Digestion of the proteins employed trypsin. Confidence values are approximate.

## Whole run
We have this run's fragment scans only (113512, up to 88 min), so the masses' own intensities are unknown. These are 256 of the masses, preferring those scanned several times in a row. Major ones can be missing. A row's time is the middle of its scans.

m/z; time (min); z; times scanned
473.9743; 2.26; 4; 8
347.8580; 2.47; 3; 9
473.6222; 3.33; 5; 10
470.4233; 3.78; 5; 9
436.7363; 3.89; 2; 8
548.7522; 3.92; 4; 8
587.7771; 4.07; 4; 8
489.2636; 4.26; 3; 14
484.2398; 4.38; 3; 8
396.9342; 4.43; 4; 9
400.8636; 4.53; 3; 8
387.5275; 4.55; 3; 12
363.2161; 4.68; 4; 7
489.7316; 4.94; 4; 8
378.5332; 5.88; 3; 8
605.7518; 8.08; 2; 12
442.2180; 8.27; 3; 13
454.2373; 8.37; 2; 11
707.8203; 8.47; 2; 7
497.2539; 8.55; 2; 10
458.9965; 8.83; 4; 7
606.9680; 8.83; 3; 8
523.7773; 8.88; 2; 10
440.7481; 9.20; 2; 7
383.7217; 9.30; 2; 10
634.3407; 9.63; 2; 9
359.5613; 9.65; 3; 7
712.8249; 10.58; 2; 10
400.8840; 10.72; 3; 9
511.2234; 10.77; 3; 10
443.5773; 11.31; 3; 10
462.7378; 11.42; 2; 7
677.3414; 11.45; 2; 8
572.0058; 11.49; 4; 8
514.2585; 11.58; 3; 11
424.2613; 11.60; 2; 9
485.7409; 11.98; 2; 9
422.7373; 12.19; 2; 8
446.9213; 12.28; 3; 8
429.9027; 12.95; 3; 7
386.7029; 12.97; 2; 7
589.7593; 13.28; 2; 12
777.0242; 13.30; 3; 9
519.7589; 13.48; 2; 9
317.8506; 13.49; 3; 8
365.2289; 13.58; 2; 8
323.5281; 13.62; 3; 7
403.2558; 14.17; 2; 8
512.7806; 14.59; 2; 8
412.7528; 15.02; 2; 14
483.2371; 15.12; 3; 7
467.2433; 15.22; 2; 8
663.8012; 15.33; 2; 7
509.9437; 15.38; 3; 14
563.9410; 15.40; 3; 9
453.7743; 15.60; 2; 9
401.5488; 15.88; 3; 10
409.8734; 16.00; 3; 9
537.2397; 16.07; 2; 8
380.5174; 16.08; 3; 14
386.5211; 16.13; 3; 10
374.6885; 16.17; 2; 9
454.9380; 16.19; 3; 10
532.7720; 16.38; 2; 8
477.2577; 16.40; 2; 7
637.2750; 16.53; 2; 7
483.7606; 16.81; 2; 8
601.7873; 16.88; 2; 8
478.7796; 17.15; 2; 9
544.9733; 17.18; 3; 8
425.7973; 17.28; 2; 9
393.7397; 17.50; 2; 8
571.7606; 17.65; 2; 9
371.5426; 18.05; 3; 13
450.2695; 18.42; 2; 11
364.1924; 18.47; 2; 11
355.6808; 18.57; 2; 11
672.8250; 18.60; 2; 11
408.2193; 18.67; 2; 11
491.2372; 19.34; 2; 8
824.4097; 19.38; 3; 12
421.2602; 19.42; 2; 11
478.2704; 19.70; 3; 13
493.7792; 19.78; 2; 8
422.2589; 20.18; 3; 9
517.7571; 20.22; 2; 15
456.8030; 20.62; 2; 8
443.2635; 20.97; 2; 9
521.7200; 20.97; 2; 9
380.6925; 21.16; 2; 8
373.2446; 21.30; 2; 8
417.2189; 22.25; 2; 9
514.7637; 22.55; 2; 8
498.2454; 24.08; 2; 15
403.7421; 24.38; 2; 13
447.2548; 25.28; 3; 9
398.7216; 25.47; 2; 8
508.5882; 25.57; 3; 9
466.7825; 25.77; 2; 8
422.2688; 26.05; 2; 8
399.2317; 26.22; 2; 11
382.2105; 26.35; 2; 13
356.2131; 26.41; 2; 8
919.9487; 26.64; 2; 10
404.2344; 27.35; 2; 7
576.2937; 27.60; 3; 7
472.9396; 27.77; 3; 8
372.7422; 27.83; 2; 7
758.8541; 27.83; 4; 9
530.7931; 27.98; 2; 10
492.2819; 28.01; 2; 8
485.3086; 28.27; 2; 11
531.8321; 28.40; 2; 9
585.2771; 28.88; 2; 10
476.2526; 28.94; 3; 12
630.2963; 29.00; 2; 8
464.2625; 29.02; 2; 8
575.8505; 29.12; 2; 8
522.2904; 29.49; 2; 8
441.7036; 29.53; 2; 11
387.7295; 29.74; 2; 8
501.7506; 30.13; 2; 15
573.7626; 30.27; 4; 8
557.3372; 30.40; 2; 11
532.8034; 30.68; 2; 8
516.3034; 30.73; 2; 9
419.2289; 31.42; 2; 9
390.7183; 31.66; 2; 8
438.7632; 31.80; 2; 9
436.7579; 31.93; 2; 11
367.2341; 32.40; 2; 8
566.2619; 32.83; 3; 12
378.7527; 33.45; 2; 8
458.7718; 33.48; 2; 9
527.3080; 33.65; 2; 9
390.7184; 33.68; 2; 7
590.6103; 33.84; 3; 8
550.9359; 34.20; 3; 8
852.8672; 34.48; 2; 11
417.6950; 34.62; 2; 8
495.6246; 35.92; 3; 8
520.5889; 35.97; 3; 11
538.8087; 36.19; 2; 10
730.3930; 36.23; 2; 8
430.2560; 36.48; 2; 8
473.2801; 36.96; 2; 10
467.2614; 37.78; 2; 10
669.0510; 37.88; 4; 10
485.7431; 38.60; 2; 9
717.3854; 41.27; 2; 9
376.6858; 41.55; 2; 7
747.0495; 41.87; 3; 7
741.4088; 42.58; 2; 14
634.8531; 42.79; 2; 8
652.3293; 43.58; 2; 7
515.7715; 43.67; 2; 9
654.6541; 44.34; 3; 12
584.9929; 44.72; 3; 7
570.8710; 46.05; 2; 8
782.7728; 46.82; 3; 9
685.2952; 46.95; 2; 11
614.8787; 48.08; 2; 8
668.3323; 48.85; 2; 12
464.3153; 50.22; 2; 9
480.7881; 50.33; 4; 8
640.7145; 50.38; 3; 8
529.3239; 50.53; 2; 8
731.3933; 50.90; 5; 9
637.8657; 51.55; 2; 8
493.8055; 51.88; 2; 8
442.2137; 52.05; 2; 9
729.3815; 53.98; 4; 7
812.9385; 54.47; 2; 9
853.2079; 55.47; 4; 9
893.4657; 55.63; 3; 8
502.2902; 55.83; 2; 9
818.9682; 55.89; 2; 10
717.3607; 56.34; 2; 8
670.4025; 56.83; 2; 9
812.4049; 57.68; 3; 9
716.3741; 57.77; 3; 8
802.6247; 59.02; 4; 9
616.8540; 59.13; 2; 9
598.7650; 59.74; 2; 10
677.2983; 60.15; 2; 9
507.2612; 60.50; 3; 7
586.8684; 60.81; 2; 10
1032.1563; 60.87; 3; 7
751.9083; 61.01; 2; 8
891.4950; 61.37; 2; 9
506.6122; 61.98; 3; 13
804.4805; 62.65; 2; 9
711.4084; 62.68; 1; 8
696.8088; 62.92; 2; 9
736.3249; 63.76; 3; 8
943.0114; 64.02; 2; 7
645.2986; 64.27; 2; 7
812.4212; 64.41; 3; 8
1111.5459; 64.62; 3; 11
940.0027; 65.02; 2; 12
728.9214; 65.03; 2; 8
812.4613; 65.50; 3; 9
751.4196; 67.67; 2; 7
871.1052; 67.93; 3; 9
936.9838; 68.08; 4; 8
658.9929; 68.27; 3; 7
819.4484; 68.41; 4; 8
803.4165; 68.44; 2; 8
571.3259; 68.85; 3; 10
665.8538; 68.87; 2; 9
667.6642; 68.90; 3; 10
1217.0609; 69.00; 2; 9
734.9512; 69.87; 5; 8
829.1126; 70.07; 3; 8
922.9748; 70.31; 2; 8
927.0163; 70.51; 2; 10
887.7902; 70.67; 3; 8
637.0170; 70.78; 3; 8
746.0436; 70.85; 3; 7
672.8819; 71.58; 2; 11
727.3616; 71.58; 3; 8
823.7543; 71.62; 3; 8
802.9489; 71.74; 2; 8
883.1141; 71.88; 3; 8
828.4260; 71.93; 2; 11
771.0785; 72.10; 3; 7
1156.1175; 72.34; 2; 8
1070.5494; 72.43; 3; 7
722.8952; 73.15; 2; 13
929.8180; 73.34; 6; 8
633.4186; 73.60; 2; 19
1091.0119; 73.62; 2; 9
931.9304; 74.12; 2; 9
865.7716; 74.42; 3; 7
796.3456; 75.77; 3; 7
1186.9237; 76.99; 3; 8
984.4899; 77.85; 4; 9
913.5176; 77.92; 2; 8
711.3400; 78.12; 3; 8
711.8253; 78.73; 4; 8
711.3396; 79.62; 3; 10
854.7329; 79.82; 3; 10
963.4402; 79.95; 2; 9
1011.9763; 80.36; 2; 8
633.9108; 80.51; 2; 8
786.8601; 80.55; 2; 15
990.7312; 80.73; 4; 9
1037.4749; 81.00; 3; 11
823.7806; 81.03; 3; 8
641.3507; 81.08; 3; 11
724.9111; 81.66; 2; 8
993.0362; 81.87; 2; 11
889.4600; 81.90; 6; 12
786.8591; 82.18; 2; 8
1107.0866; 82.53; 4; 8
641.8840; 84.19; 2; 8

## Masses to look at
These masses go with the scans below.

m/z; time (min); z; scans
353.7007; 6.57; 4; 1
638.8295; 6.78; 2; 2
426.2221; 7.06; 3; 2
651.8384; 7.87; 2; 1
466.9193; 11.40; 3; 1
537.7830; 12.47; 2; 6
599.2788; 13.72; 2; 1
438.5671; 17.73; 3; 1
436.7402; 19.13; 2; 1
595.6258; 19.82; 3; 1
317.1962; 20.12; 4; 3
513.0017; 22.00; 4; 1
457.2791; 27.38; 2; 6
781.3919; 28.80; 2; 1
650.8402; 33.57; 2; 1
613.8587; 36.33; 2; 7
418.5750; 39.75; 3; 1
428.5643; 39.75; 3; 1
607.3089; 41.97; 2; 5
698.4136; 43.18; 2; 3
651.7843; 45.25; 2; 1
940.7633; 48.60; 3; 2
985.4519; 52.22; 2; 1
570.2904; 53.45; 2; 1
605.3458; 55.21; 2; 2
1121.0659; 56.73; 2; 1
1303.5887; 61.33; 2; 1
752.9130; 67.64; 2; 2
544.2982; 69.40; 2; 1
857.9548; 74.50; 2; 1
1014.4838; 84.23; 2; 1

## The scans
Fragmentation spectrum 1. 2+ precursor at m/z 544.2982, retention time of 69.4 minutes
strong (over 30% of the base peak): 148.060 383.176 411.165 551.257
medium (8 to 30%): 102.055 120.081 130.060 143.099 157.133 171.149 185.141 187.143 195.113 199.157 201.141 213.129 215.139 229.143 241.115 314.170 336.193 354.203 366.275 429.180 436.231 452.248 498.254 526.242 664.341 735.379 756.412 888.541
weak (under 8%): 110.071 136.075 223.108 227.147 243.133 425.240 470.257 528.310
Peak annotations: 148.06: y1; 215.14: b2; 528.31: b5; 756.41: b7; 243.13: y2-H2O; 314.17: y3-H2O; 187.14: a2; 102.06: Imm-E
Rank 1: TLLEAIDAIE
P(correct): 80%
Runners-up: none of these (confidence 20%)

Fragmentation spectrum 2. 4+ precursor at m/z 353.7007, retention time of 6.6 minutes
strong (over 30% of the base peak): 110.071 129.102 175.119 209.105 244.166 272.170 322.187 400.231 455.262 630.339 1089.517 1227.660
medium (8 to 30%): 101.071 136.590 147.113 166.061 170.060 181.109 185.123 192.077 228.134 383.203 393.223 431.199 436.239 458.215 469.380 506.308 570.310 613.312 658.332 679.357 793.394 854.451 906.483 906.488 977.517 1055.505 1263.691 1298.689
Peak annotations: 147.11: y1; 244.17: y2; 455.26: y4; 228.13: y4(2+); 679.36: y6; 793.39: y7; 906.48: y8; 977.52: y9; 1227.66: y11; 1298.69: y12; 322.19: b3; 506.31: b5; 129.10: y1-H2O; 393.22: int AHLA; 110.07: Imm-H
Rank 1: IAHLALNSHPNPK
P(correct): 99%

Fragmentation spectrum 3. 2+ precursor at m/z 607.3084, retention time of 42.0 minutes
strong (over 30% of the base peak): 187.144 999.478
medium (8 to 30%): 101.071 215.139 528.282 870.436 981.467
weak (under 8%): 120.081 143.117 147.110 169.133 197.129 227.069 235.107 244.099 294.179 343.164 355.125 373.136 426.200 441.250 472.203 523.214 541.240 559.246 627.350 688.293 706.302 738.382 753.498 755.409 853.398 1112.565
Peak annotations: 294.18: y2; 441.25: y3; 528.28: y4; 627.35: y5; 755.41: y6; 870.44: y7; 999.48: y8; 1112.57: y9; 215.14: b2; 738.38: y6-NH3; 981.47: y8-H2O; 197.13: b2-H2O; 187.14: a2; 235.11: int SF; 343.16: int DQV; 355.13: int EDQ-H2O; 373.14: int EDQ; 472.20: int EDQV; 101.07: Imm-Q; 120.08: Imm-F
Rank 1: TIEDQVSFFK
P(correct): 99%

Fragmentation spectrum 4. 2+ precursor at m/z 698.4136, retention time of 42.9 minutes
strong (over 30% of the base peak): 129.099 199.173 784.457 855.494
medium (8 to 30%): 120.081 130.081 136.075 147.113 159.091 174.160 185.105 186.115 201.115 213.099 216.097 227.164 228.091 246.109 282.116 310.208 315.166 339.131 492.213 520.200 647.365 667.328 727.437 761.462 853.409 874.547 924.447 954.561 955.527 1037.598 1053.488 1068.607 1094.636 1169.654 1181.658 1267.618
Peak annotations: 147.11: y1; 727.44: y6; 784.46: y7; 855.49: y8; 954.56: y9; 1068.61: y10; 1169.65: y11; 315.17: int TNV
Rank 1: LLTNVAGPEQILK
P(correct): 99%

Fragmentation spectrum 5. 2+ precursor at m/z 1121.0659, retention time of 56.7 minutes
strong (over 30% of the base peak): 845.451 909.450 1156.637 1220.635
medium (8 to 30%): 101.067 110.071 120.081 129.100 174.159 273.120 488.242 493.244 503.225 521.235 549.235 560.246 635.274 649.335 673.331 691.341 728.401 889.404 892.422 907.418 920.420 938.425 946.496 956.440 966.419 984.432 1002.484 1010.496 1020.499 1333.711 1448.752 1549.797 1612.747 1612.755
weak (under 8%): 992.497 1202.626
Peak annotations: 493.24: y4; 649.34: y6; 909.45: y8; 1010.50: y9; 1220.64: y11; 1333.71: y12; 1448.75: y13; 1549.80: y14; 273.12: b3; 521.24: b5; 691.34: b7; 907.42: b9; 1020.50: b10; 845.45: y8-CH4SO; 892.42: y8-NH3; 946.50: y9-CH4SO; 992.50: y9-H2O; 1156.64: y11-CH4SO; 1202.63: y11-H2O; 503.23: b5-H2O; 560.25: b6-H2O; 673.33: b7-H2O; 889.40: b9-H2O; 1002.48: b10-H2O; 120.08: Imm-F
Rank 1: SGQFTGLTDIPLTPYGVAQM(ox)K via the M+1 peak
P(correct): 99%

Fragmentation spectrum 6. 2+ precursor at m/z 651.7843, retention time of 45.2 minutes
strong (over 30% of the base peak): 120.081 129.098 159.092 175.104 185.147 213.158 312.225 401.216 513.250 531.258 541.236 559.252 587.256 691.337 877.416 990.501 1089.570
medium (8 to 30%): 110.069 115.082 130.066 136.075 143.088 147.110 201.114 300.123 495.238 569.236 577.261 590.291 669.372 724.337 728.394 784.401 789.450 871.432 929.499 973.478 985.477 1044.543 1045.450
Peak annotations: 669.37: y5; 784.40: y6; 871.43: y7; 985.48: y8; 120.08: Imm-F
Rank 1: DSDNSDFFSLR
P(correct): 90%
Likely also present: VIVLWTANTER [z=2] - 213.16: b2; 590.29: y5; 691.34: y6; 877.42: y7; 990.50: y8; 1089.57: y9

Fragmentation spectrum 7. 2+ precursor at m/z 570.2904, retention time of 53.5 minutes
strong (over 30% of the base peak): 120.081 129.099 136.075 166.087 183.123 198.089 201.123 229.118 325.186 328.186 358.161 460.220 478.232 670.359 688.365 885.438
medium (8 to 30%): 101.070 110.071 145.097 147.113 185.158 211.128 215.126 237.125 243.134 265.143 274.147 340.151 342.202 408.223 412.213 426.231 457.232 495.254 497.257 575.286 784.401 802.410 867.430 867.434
Peak annotations: 166.09: y1; 237.13: y2; 478.23: b4; 575.29: b5; 688.37: b6; 802.41: b7; 460.22: b4-H2O; 670.36: b6-H2O; 784.40: b7-H2O; 101.07: a1; 325.19: int PLN; 120.08: Imm-F; 136.08: Imm-Y
Rank 1: QVYSPLNTAF
P(correct): 99%

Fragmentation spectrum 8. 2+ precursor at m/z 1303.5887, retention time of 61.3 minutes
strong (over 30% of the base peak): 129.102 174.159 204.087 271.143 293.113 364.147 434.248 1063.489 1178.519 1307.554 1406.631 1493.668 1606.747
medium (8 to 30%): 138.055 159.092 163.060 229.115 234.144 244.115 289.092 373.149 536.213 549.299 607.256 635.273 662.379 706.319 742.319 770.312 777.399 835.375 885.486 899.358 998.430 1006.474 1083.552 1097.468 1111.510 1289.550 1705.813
Peak annotations: 234.14: y2; 662.38: y6; 777.40: y7; 1006.47: y9; 1063.49: y10; 1178.52: y11; 1307.55: y12; 1406.63: y13; 1493.67: y14; 1606.75: y15; 1705.81: y16; 293.11: b2; 364.15: b3; 770.31: b6; 899.36: b7; 998.43: b8; 1111.51: b9; 129.10: y1-H2O; 1289.55: y12-H2O; 742.32: a6; 373.15: int GWE; 536.21: int YGWE; 159.09: Imm-W
Rank 1: YEAYGWEVLSVEN(deam)GNDDLDSISK via the M+2 peak
P(correct): 90%

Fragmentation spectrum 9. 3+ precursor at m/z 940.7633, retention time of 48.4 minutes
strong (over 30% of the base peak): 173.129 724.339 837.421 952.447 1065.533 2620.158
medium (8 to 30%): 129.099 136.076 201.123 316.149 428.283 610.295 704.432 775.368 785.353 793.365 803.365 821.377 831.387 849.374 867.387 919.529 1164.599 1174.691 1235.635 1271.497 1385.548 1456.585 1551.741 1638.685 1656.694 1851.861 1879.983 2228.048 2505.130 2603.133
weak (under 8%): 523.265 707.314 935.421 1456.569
Peak annotations: 523.27: y4; 610.30: y5; 724.34: y6; 837.42: y7; 952.45: y8; 1065.53: y9; 1164.60: y10; 1235.64: y11; 1551.74: y14; 1851.86: y16; 2228.05: y19; 2505.13: y22; 2620.16: y23; 201.12: b2; 316.15: b3; 1656.69: b15; 707.31: y6-NH3; 935.42: y8-NH3; 2603.13: y23-NH3; 1638.69: b15-H2O; 173.13: a2; 136.08: Imm-Y
Rank 1: SLDGGYTFQHYSDNAVLDINSSNFR
P(correct): 99%

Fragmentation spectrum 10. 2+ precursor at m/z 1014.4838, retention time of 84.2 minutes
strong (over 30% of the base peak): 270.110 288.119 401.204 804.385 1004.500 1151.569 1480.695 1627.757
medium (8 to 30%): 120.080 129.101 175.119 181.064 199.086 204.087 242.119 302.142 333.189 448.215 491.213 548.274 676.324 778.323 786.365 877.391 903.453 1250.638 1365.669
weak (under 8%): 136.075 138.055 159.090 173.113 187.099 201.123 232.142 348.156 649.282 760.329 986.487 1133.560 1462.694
Peak annotations: 175.12: y1; 232.14: y2; 333.19: y3; 448.22: y4; 676.32: y6; 804.39: y7; 903.45: y8; 1004.50: y9; 1151.57: y10; 1250.64: y11; 1365.67: y12; 1480.70: y13; 1627.76: y14; 288.12: b3; 401.20: b4; 548.27: b5; 778.32: b7; 877.39: b8; 786.37: y7-H2O; 986.49: y9-H2O; 1133.56: y10-H2O; 1462.69: y13-H2O; 270.11: b3-H2O; 201.12: int TV; 491.21: int LFDD; 120.08: Imm-F
Rank 1: (ac)-SSALFDDVFTVQEVDTGR
P(correct): 99%

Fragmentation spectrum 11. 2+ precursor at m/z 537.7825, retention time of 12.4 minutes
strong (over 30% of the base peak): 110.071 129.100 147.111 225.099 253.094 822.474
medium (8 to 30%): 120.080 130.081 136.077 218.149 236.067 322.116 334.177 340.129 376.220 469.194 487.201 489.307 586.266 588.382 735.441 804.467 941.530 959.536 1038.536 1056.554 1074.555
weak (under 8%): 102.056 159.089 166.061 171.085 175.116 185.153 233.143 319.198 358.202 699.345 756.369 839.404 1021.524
Peak annotations: 147.11: y1; 218.15: y2; 319.20: y3; 376.22: y4; 489.31: y5; 588.38: y6; 735.44: y7; 822.47: y8; 959.54: y9; 253.09: b2; 340.13: b3; 487.20: b4; 586.27: b5; 699.35: b6; 756.37: b7; 358.20: y4-H2O; 804.47: y8-H2O; 941.53: y9-H2O; 322.12: b3-H2O; 839.40: b8-H2O; 225.10: a2; 1074.56: prec; 334.18: int SFV; 110.07: Imm-H; 120.08: Imm-F
Rank 1: DHSFVLGTAK
P(correct): 99%

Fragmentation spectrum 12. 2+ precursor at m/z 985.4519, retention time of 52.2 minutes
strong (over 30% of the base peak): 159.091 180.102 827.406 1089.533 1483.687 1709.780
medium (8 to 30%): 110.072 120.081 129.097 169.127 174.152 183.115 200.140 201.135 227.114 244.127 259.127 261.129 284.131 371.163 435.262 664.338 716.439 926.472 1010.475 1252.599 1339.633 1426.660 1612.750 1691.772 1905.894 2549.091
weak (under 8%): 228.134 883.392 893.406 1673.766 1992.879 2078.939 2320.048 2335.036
Peak annotations: 664.34: y5; 827.41: y6; 926.47: y7; 1089.53: y8; 1252.60: y9; 1339.63: y10; 1426.66: y11; 1483.69: y12; 1709.78: y14; 261.13: b2; 1691.77: y14-H2O; 120.08: Imm-F
Rank 1: LM(ox)PEGSSYYVYNDIFR
P(correct): 99%

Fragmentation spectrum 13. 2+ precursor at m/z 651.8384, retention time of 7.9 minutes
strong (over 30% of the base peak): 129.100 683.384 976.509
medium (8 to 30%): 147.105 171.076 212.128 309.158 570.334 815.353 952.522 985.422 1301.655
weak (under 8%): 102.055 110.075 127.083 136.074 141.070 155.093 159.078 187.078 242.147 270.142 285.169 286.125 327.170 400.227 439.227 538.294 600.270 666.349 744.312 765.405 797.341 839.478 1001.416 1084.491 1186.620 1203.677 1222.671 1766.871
Peak annotations: 439.23: y3; 538.29: y4; 666.35: y5; 765.41: y6; 976.51: y8; 327.17: b3; 309.16: b3-H2O; 171.08: a2; 102.06: Imm-E; 136.07: Imm-Y
Rank 1: (+26)-DGKPNVQVEYK
P(correct): 55%
Runners-up: none of these (confidence 45%)

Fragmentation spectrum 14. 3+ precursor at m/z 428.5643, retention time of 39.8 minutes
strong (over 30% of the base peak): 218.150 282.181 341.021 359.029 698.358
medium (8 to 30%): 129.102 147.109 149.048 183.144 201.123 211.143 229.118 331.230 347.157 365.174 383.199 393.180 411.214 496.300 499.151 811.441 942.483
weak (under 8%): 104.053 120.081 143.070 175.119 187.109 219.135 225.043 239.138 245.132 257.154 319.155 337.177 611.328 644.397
Peak annotations: 175.12: y1; 496.30: y4; 611.33: y5; 698.36: y6; 811.44: y7; 942.48: y8; 229.12: b2; 201.12: a2; 104.05: Imm-M
Rank 1: IDIMISDALHR
P(correct): 99%

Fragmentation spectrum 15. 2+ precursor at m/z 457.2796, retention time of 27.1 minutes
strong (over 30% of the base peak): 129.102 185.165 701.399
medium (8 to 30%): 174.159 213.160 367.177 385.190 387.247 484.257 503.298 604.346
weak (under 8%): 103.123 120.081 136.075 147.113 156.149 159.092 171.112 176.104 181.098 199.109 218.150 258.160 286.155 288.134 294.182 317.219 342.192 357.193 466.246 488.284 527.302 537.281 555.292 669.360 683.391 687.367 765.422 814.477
Peak annotations: 147.11: y1; 218.15: y2; 317.22: y3; 503.30: y4; 604.35: y5; 701.40: y6; 814.48: y7; 213.16: b2; 129.10: y1-H2O; 683.39: y6-H2O; 185.17: a2; 171.11: int VA; 181.10: int PT-H2O; 199.11: int PT; 258.16: int WV-CO; 286.16: int WV; 288.13: int TW; 357.19: int WVA; 367.18: int PTW-H2O; 385.19: int PTW; 484.26: int PTWV; 555.29: int PTWVA; 159.09: Imm-W
Rank 1: VLPTWVAK
P(correct): 99%

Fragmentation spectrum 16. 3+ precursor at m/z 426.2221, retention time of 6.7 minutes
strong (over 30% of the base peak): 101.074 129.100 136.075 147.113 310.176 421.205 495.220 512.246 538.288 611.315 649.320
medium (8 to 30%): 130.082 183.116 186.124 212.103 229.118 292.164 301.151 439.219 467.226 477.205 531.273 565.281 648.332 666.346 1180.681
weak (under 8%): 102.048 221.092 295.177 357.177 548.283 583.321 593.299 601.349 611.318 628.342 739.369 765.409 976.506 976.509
Peak annotations: 147.11: y1; 310.18: y2; 439.22: y3; 538.29: y4; 666.35: y5; 765.41: y6; 976.51: y8; 301.15: b3; 512.25: b5; 611.32: b6; 739.37: b7; 292.16: y2-H2O; 421.21: y3-H2O; 648.33: y5-H2O; 649.32: y5-NH3; 495.22: b5-NH3; 593.30: b6-H2O; 583.32: a6; 186.12: int GK; 212.10: int PN; 229.12: int VE; 357.18: int QVE; 136.08: Imm-Y
Rank 1: DGKPNVQVEYK
P(correct): 99%

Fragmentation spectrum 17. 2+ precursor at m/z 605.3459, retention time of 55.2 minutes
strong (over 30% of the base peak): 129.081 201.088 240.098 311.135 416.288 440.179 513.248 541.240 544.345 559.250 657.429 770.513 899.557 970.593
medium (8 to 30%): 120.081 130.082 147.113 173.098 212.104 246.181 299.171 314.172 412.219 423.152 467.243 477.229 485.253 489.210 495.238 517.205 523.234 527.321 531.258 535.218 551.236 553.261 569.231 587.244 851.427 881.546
Peak annotations: 147.11: y1; 246.18: y2; 416.29: y4; 544.35: y5; 657.43: y6; 770.51: y7; 899.56: y8; 970.59: y9; 240.10: b2; 311.14: b3; 440.18: b4; 553.26: b5; 851.43: b8; 527.32: y5-NH3; 881.55: y8-H2O; 423.15: b4-NH3; 212.10: a2; 201.09: int AE; 299.17: int IQG; 314.17: int AEL
Rank 1: (pyro)-QQAELIQGLVK
P(correct): 99%

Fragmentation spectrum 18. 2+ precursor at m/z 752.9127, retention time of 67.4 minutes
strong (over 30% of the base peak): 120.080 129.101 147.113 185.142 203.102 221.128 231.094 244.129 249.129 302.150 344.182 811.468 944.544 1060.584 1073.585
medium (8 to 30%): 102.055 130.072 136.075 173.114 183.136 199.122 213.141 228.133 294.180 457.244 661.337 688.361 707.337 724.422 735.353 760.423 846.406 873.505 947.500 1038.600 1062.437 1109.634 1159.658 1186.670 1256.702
Peak annotations: 811.47: y7; 1038.60: y9; 1109.63: y10; 1256.70: y11; 221.13: a2; 120.08: Imm-F
Rank 1: TFFANLPDTLLPR
P(correct): 90%
Likely also present: FTAIEALNVIESAK [z=2] - 147.11: y1; 760.42: y7; 873.51: y8; 944.54: y9; 1073.59: y10; 1186.67: y11

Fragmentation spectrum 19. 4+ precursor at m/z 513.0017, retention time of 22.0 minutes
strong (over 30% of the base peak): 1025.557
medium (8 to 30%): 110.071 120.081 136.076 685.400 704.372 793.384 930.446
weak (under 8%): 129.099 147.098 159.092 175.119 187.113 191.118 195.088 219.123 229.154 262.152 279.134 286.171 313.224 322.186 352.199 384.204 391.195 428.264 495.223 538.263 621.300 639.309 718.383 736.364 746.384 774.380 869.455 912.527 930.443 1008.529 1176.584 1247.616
Peak annotations: 175.12: y1; 262.15: y2; 391.20: y3; 736.36: y6; 793.38: y7; 930.44: y8; 1176.58: y10; 1247.62: y11; 352.20: b3; 538.26: b5; 639.31: b6; 621.30: b6-H2O; 384.20: int FVH; 110.07: Imm-H; 120.08: Imm-F; 136.08: Imm-Y
Rank 1: TIHEGTYAFVHGPTFESR
P(correct): 99%

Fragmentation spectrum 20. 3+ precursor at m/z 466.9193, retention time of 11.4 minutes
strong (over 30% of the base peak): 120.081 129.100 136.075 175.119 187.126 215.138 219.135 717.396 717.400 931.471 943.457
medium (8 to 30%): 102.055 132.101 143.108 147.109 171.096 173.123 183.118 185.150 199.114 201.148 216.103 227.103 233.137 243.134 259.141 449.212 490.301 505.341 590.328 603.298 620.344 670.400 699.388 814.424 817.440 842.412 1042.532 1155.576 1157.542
Peak annotations: 175.12: y1; 842.41: y7; 943.46: y8; 1042.53: y9; 243.13: b2; 215.14: a2; 102.06: Imm-E
Rank 1: LEIVTSNHESIR via the M+1 peak
P(correct): 85%
Runners-up: none of these (confidence 15%)

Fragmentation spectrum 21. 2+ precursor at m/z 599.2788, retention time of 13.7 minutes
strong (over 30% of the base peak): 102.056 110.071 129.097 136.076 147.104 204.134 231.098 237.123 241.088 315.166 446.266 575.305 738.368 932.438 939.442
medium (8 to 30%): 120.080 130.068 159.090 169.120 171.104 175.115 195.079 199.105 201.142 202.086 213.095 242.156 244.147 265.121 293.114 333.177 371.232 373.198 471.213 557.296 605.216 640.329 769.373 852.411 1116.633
Peak annotations: 640.33: y6; 769.37: y7; 932.44: y8; 265.12: b2; 237.12: a2; 102.06: Imm-E; 120.08: Imm-F; 136.08: Imm-Y
Rank 1: TYYETSFASK via the M+1 peak
P(correct): 70%
Runners-up: none of these (confidence 30%)

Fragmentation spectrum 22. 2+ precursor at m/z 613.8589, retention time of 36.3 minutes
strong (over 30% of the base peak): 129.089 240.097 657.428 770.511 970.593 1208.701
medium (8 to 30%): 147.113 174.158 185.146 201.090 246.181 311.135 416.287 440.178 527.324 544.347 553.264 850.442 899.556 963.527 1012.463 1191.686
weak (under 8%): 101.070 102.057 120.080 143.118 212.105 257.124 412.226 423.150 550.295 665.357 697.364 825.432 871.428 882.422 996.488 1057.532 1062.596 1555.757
Compared with scan 17, the neutral mass is about 17.03 Da heavier. Recurring here: scan 17's y1, y2, y4, y5, y6, y7, y8 and y9. Moved by the same mass: scan 17's b2 to 257.12.
Peak annotations: 147.11: y1; 246.18: y2; 416.29: y4; 544.35: y5; 657.43: y6; 770.51: y7; 899.56: y8; 970.59: y9; 257.12: b2; 527.32: y5-NH3; 240.10: b2-NH3; 311.14: b3-NH3; 440.18: b4-NH3; 553.26: b5-NH3; 665.36: b6-H2O; 850.44: b8-H2O; 963.53: b9-H2O; 1062.60: b10-H2O; 101.07: a1
Rank 1: QQAELIQGLVK
P(correct): 99%

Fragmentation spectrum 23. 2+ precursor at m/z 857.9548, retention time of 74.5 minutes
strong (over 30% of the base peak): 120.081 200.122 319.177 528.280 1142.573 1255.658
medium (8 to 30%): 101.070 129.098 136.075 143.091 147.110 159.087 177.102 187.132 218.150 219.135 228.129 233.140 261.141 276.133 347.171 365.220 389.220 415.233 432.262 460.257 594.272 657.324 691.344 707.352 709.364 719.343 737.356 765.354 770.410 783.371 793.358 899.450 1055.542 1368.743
Peak annotations: 218.15: y2; 365.22: y3; 528.28: y4; 657.32: y5; 770.41: y6; 899.45: y7; 1055.54: y8; 1142.57: y9; 1255.66: y10; 1368.74: y11; 347.17: b4; 460.26: b5; 319.18: a4; 432.26: a5; 276.13: int AGF; 389.22: int AGFL; 120.08: Imm-F; 136.08: Imm-Y
Rank 1: AAGFLLSK(fo)ELEYFAK
P(correct): 90%

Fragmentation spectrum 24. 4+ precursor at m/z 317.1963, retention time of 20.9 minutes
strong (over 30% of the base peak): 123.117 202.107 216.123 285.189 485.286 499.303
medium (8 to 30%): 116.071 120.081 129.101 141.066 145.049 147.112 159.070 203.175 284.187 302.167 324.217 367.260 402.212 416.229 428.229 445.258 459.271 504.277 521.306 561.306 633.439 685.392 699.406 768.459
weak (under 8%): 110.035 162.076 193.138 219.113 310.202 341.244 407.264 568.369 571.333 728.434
Peak annotations: none
Rank 1: not identified

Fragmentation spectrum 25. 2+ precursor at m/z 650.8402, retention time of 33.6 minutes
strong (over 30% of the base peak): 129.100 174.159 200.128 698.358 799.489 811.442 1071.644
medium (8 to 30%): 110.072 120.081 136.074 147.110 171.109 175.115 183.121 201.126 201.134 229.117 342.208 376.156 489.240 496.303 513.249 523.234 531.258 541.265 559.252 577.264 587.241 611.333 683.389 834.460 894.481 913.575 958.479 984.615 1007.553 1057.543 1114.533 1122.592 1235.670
Peak annotations: 496.30: y4; 611.33: y5; 698.36: y6; 811.44: y7; 958.48: y8; 229.12: b2; 342.21: b3; 489.24: b4; 894.48: y8-CH4SO; 1122.59: y10-CH4SO; 201.13: a2; 376.16: int DIM(ox); 110.07: Imm-H
Rank 1: IDIM(ox)ISDALHR via the M+1 peak
P(correct): 99%

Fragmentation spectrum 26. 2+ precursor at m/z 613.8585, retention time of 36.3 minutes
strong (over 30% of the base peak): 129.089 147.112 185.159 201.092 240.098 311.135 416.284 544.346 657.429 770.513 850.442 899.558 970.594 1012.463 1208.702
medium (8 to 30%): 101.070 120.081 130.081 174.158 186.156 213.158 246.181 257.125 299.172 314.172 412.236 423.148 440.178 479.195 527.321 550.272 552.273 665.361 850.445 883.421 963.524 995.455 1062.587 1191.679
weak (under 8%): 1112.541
The same precursor as scan 22 and at about the same time. Shared peaks include that scan's y1, y2, y4, y5, y6, y7, y8 and y9.
Peak annotations: 147.11: y1; 246.18: y2; 416.28: y4; 544.35: y5; 657.43: y6; 770.51: y7; 899.56: y8; 970.59: y9; 257.13: b2; 527.32: y5-NH3; 240.10: b2-NH3; 311.14: b3-NH3; 440.18: b4-NH3; 552.27: b5-H2O; 665.36: b6-H2O; 850.44: b8-H2O; 963.52: b9-H2O; 1062.59: b10-H2O; 101.07: a1; 213.16: int LV; 299.17: int IQG; 314.17: int AEL
Rank 1: QQAELIQGLVK
P(correct): 99%

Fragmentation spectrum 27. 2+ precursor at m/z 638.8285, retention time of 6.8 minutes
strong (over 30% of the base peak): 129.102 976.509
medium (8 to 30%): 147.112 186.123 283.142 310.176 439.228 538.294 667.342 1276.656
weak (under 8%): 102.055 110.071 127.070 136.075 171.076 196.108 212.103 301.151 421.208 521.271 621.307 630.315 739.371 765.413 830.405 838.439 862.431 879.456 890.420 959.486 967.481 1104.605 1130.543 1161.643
The same neutral mass as scan 16, at another charge and at about the same time. Recurring here: scan 16's b3, b7, y1, y2, y4, y6 and y8.
Peak annotations: 147.11: y1; 310.18: y2; 538.29: y4; 765.41: y6; 879.46: y7; 976.51: y8; 1104.61: y9; 301.15: b3; 739.37: b7; 838.44: b8; 967.48: b9; 1130.54: b10; 129.10: y1-H2O; 421.21: y3-H2O; 862.43: y7-NH3; 959.49: y8-NH3; 283.14: b3-H2O; 630.32: prec-NH3(2+); 1276.66: prec; 186.12: int GK; 212.10: int PN; 439.23: int PNVQ; 667.34: int PNVQVE; 102.06: Imm-E; 136.08: Imm-Y
Rank 1: DGKPNVQVEYK
P(correct): 99%

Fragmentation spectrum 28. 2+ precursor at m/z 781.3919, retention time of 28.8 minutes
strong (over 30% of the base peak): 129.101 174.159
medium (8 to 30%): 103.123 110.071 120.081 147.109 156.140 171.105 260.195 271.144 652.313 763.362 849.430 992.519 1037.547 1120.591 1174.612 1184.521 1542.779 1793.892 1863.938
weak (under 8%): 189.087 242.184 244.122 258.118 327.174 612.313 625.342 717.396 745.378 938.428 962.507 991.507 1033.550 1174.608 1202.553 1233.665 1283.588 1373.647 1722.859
Peak annotations: 260.20: y2; 1037.55: y9; 1174.61: y10; 938.43: b9; 1202.55: b11; 129.10: y1-H2O; 849.43: y7-H2O; 962.51: y8-H2O; 1184.52: b11-H2O; 1283.59: b12-H2O; 110.07: Imm-H
Rank 1: EGSLHGIEDYTVIK via the M+1 peak
P(correct): 85%
Runners-up: none of these (confidence 15%)

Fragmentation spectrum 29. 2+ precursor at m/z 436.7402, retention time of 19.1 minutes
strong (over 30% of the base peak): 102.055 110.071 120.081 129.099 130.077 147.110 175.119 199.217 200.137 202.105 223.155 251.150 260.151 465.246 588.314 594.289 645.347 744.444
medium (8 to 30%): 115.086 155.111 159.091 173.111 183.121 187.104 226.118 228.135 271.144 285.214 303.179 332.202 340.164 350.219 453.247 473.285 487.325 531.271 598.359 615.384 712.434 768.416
Peak annotations: 175.12: y1; 303.18: y3; 645.35: y6; 228.14: b2; 200.14: a2; 159.09: Imm-W
Rank 1: NIGWVGAR
P(correct): 95%

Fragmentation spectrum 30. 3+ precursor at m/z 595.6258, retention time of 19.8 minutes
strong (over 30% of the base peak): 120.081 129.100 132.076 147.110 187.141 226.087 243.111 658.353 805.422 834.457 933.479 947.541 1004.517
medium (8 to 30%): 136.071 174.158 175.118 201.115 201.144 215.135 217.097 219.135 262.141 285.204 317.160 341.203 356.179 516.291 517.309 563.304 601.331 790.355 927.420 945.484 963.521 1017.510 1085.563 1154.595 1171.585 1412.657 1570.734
Peak annotations: 147.11: y1; 262.14: y2; 790.36: y7; 927.42: y8; 1412.66: y13; 1570.73: y15; 215.14: b2; 129.10: y1-H2O; 187.14: a2
Rank 1: TLSAATEALHADNIN(deam)DK
P(correct): 40%
Runners-up: TLSAATEALHADN(deam)INDK (confidence 40%); none of these (confidence 20%)

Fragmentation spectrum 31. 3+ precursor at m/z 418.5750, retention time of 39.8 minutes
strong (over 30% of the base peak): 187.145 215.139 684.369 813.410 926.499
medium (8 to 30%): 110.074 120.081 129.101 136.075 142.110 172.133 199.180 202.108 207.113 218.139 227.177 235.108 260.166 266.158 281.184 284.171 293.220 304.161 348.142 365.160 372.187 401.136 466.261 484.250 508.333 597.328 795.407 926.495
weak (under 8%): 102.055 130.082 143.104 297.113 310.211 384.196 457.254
Peak annotations: 284.17: y2; 207.11: y3(2+); 484.25: y4; 597.33: y5; 684.37: y6; 813.41: y7; 926.50: y8; 215.14: b2; 129.10: y1-H2O; 795.41: y7-H2O; 310.21: b3-H2O; 187.15: a2; 199.18: int IL-CO; 227.18: int IL; 102.06: Imm-E
Rank 1: ITILESLAEHK
P(correct): 99%

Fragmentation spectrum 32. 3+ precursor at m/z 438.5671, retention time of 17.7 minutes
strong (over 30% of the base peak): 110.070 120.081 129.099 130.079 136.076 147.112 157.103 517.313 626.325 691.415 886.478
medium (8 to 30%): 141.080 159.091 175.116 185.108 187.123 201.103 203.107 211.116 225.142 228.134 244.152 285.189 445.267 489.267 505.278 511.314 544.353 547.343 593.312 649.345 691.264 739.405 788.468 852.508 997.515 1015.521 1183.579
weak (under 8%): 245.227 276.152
Peak annotations: 147.11: y1; 276.15: y2; 489.27: y4; 626.33: y5; 739.41: y6; 886.48: y7; 1015.52: y8; 228.13: b2; 997.52: y8-H2O; 1183.58: y10-NH3; 110.07: Imm-H; 120.08: Imm-F
Rank 1: LNAEFIHNVEK
P(correct): 99%

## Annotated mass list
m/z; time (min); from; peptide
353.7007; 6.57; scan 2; IAHLALNSHPNPK
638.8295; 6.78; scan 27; DGKPNVQVEYK
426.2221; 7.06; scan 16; DGKPNVQVEYK
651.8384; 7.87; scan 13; (+26)-DGKPNVQVEYK (uncertain)
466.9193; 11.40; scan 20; LEIVTSNHESIR via the M+1 peak
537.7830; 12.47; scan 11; DHSFVLGTAK
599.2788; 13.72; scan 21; TYYETSFASK via the M+1 peak (uncertain)
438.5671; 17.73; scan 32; LNAEFIHNVEK
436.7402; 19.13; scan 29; NIGWVGAR
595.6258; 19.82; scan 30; TLSAATEALHADNIN(deam)DK (only a guess)
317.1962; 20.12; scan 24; not assigned
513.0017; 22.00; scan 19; TIHEGTYAFVHGPTFESR
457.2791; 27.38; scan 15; VLPTWVAK
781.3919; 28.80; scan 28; EGSLHGIEDYTVIK via the M+1 peak
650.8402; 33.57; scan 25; IDIM(ox)ISDALHR via the M+1 peak
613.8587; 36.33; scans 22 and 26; QQAELIQGLVK
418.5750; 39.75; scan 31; ITILESLAEHK
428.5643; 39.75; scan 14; IDIMISDALHR
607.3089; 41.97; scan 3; TIEDQVSFFK
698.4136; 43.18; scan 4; LLTNVAGPEQILK
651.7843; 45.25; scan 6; DSDNSDFFSLR
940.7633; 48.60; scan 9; SLDGGYTFQHYSDNAVLDINSSNFR
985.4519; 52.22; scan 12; LM(ox)PEGSSYYVYNDIFR
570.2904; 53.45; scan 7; QVYSPLNTAF
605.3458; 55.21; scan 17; (pyro)-QQAELIQGLVK
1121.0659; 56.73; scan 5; SGQFTGLTDIPLTPYGVAQM(ox)K via the M+1 peak
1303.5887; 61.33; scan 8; YEAYGWEVLSVEN(deam)GNDDLDSISK via the M+2 peak
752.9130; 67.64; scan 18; TFFANLPDTLLPR
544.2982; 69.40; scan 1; TLLEAIDAIE (uncertain)
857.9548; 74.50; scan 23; AAGFLLSK(fo)ELEYFAK
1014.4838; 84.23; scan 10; (ac)-SSALFDDVFTVQEVDTGR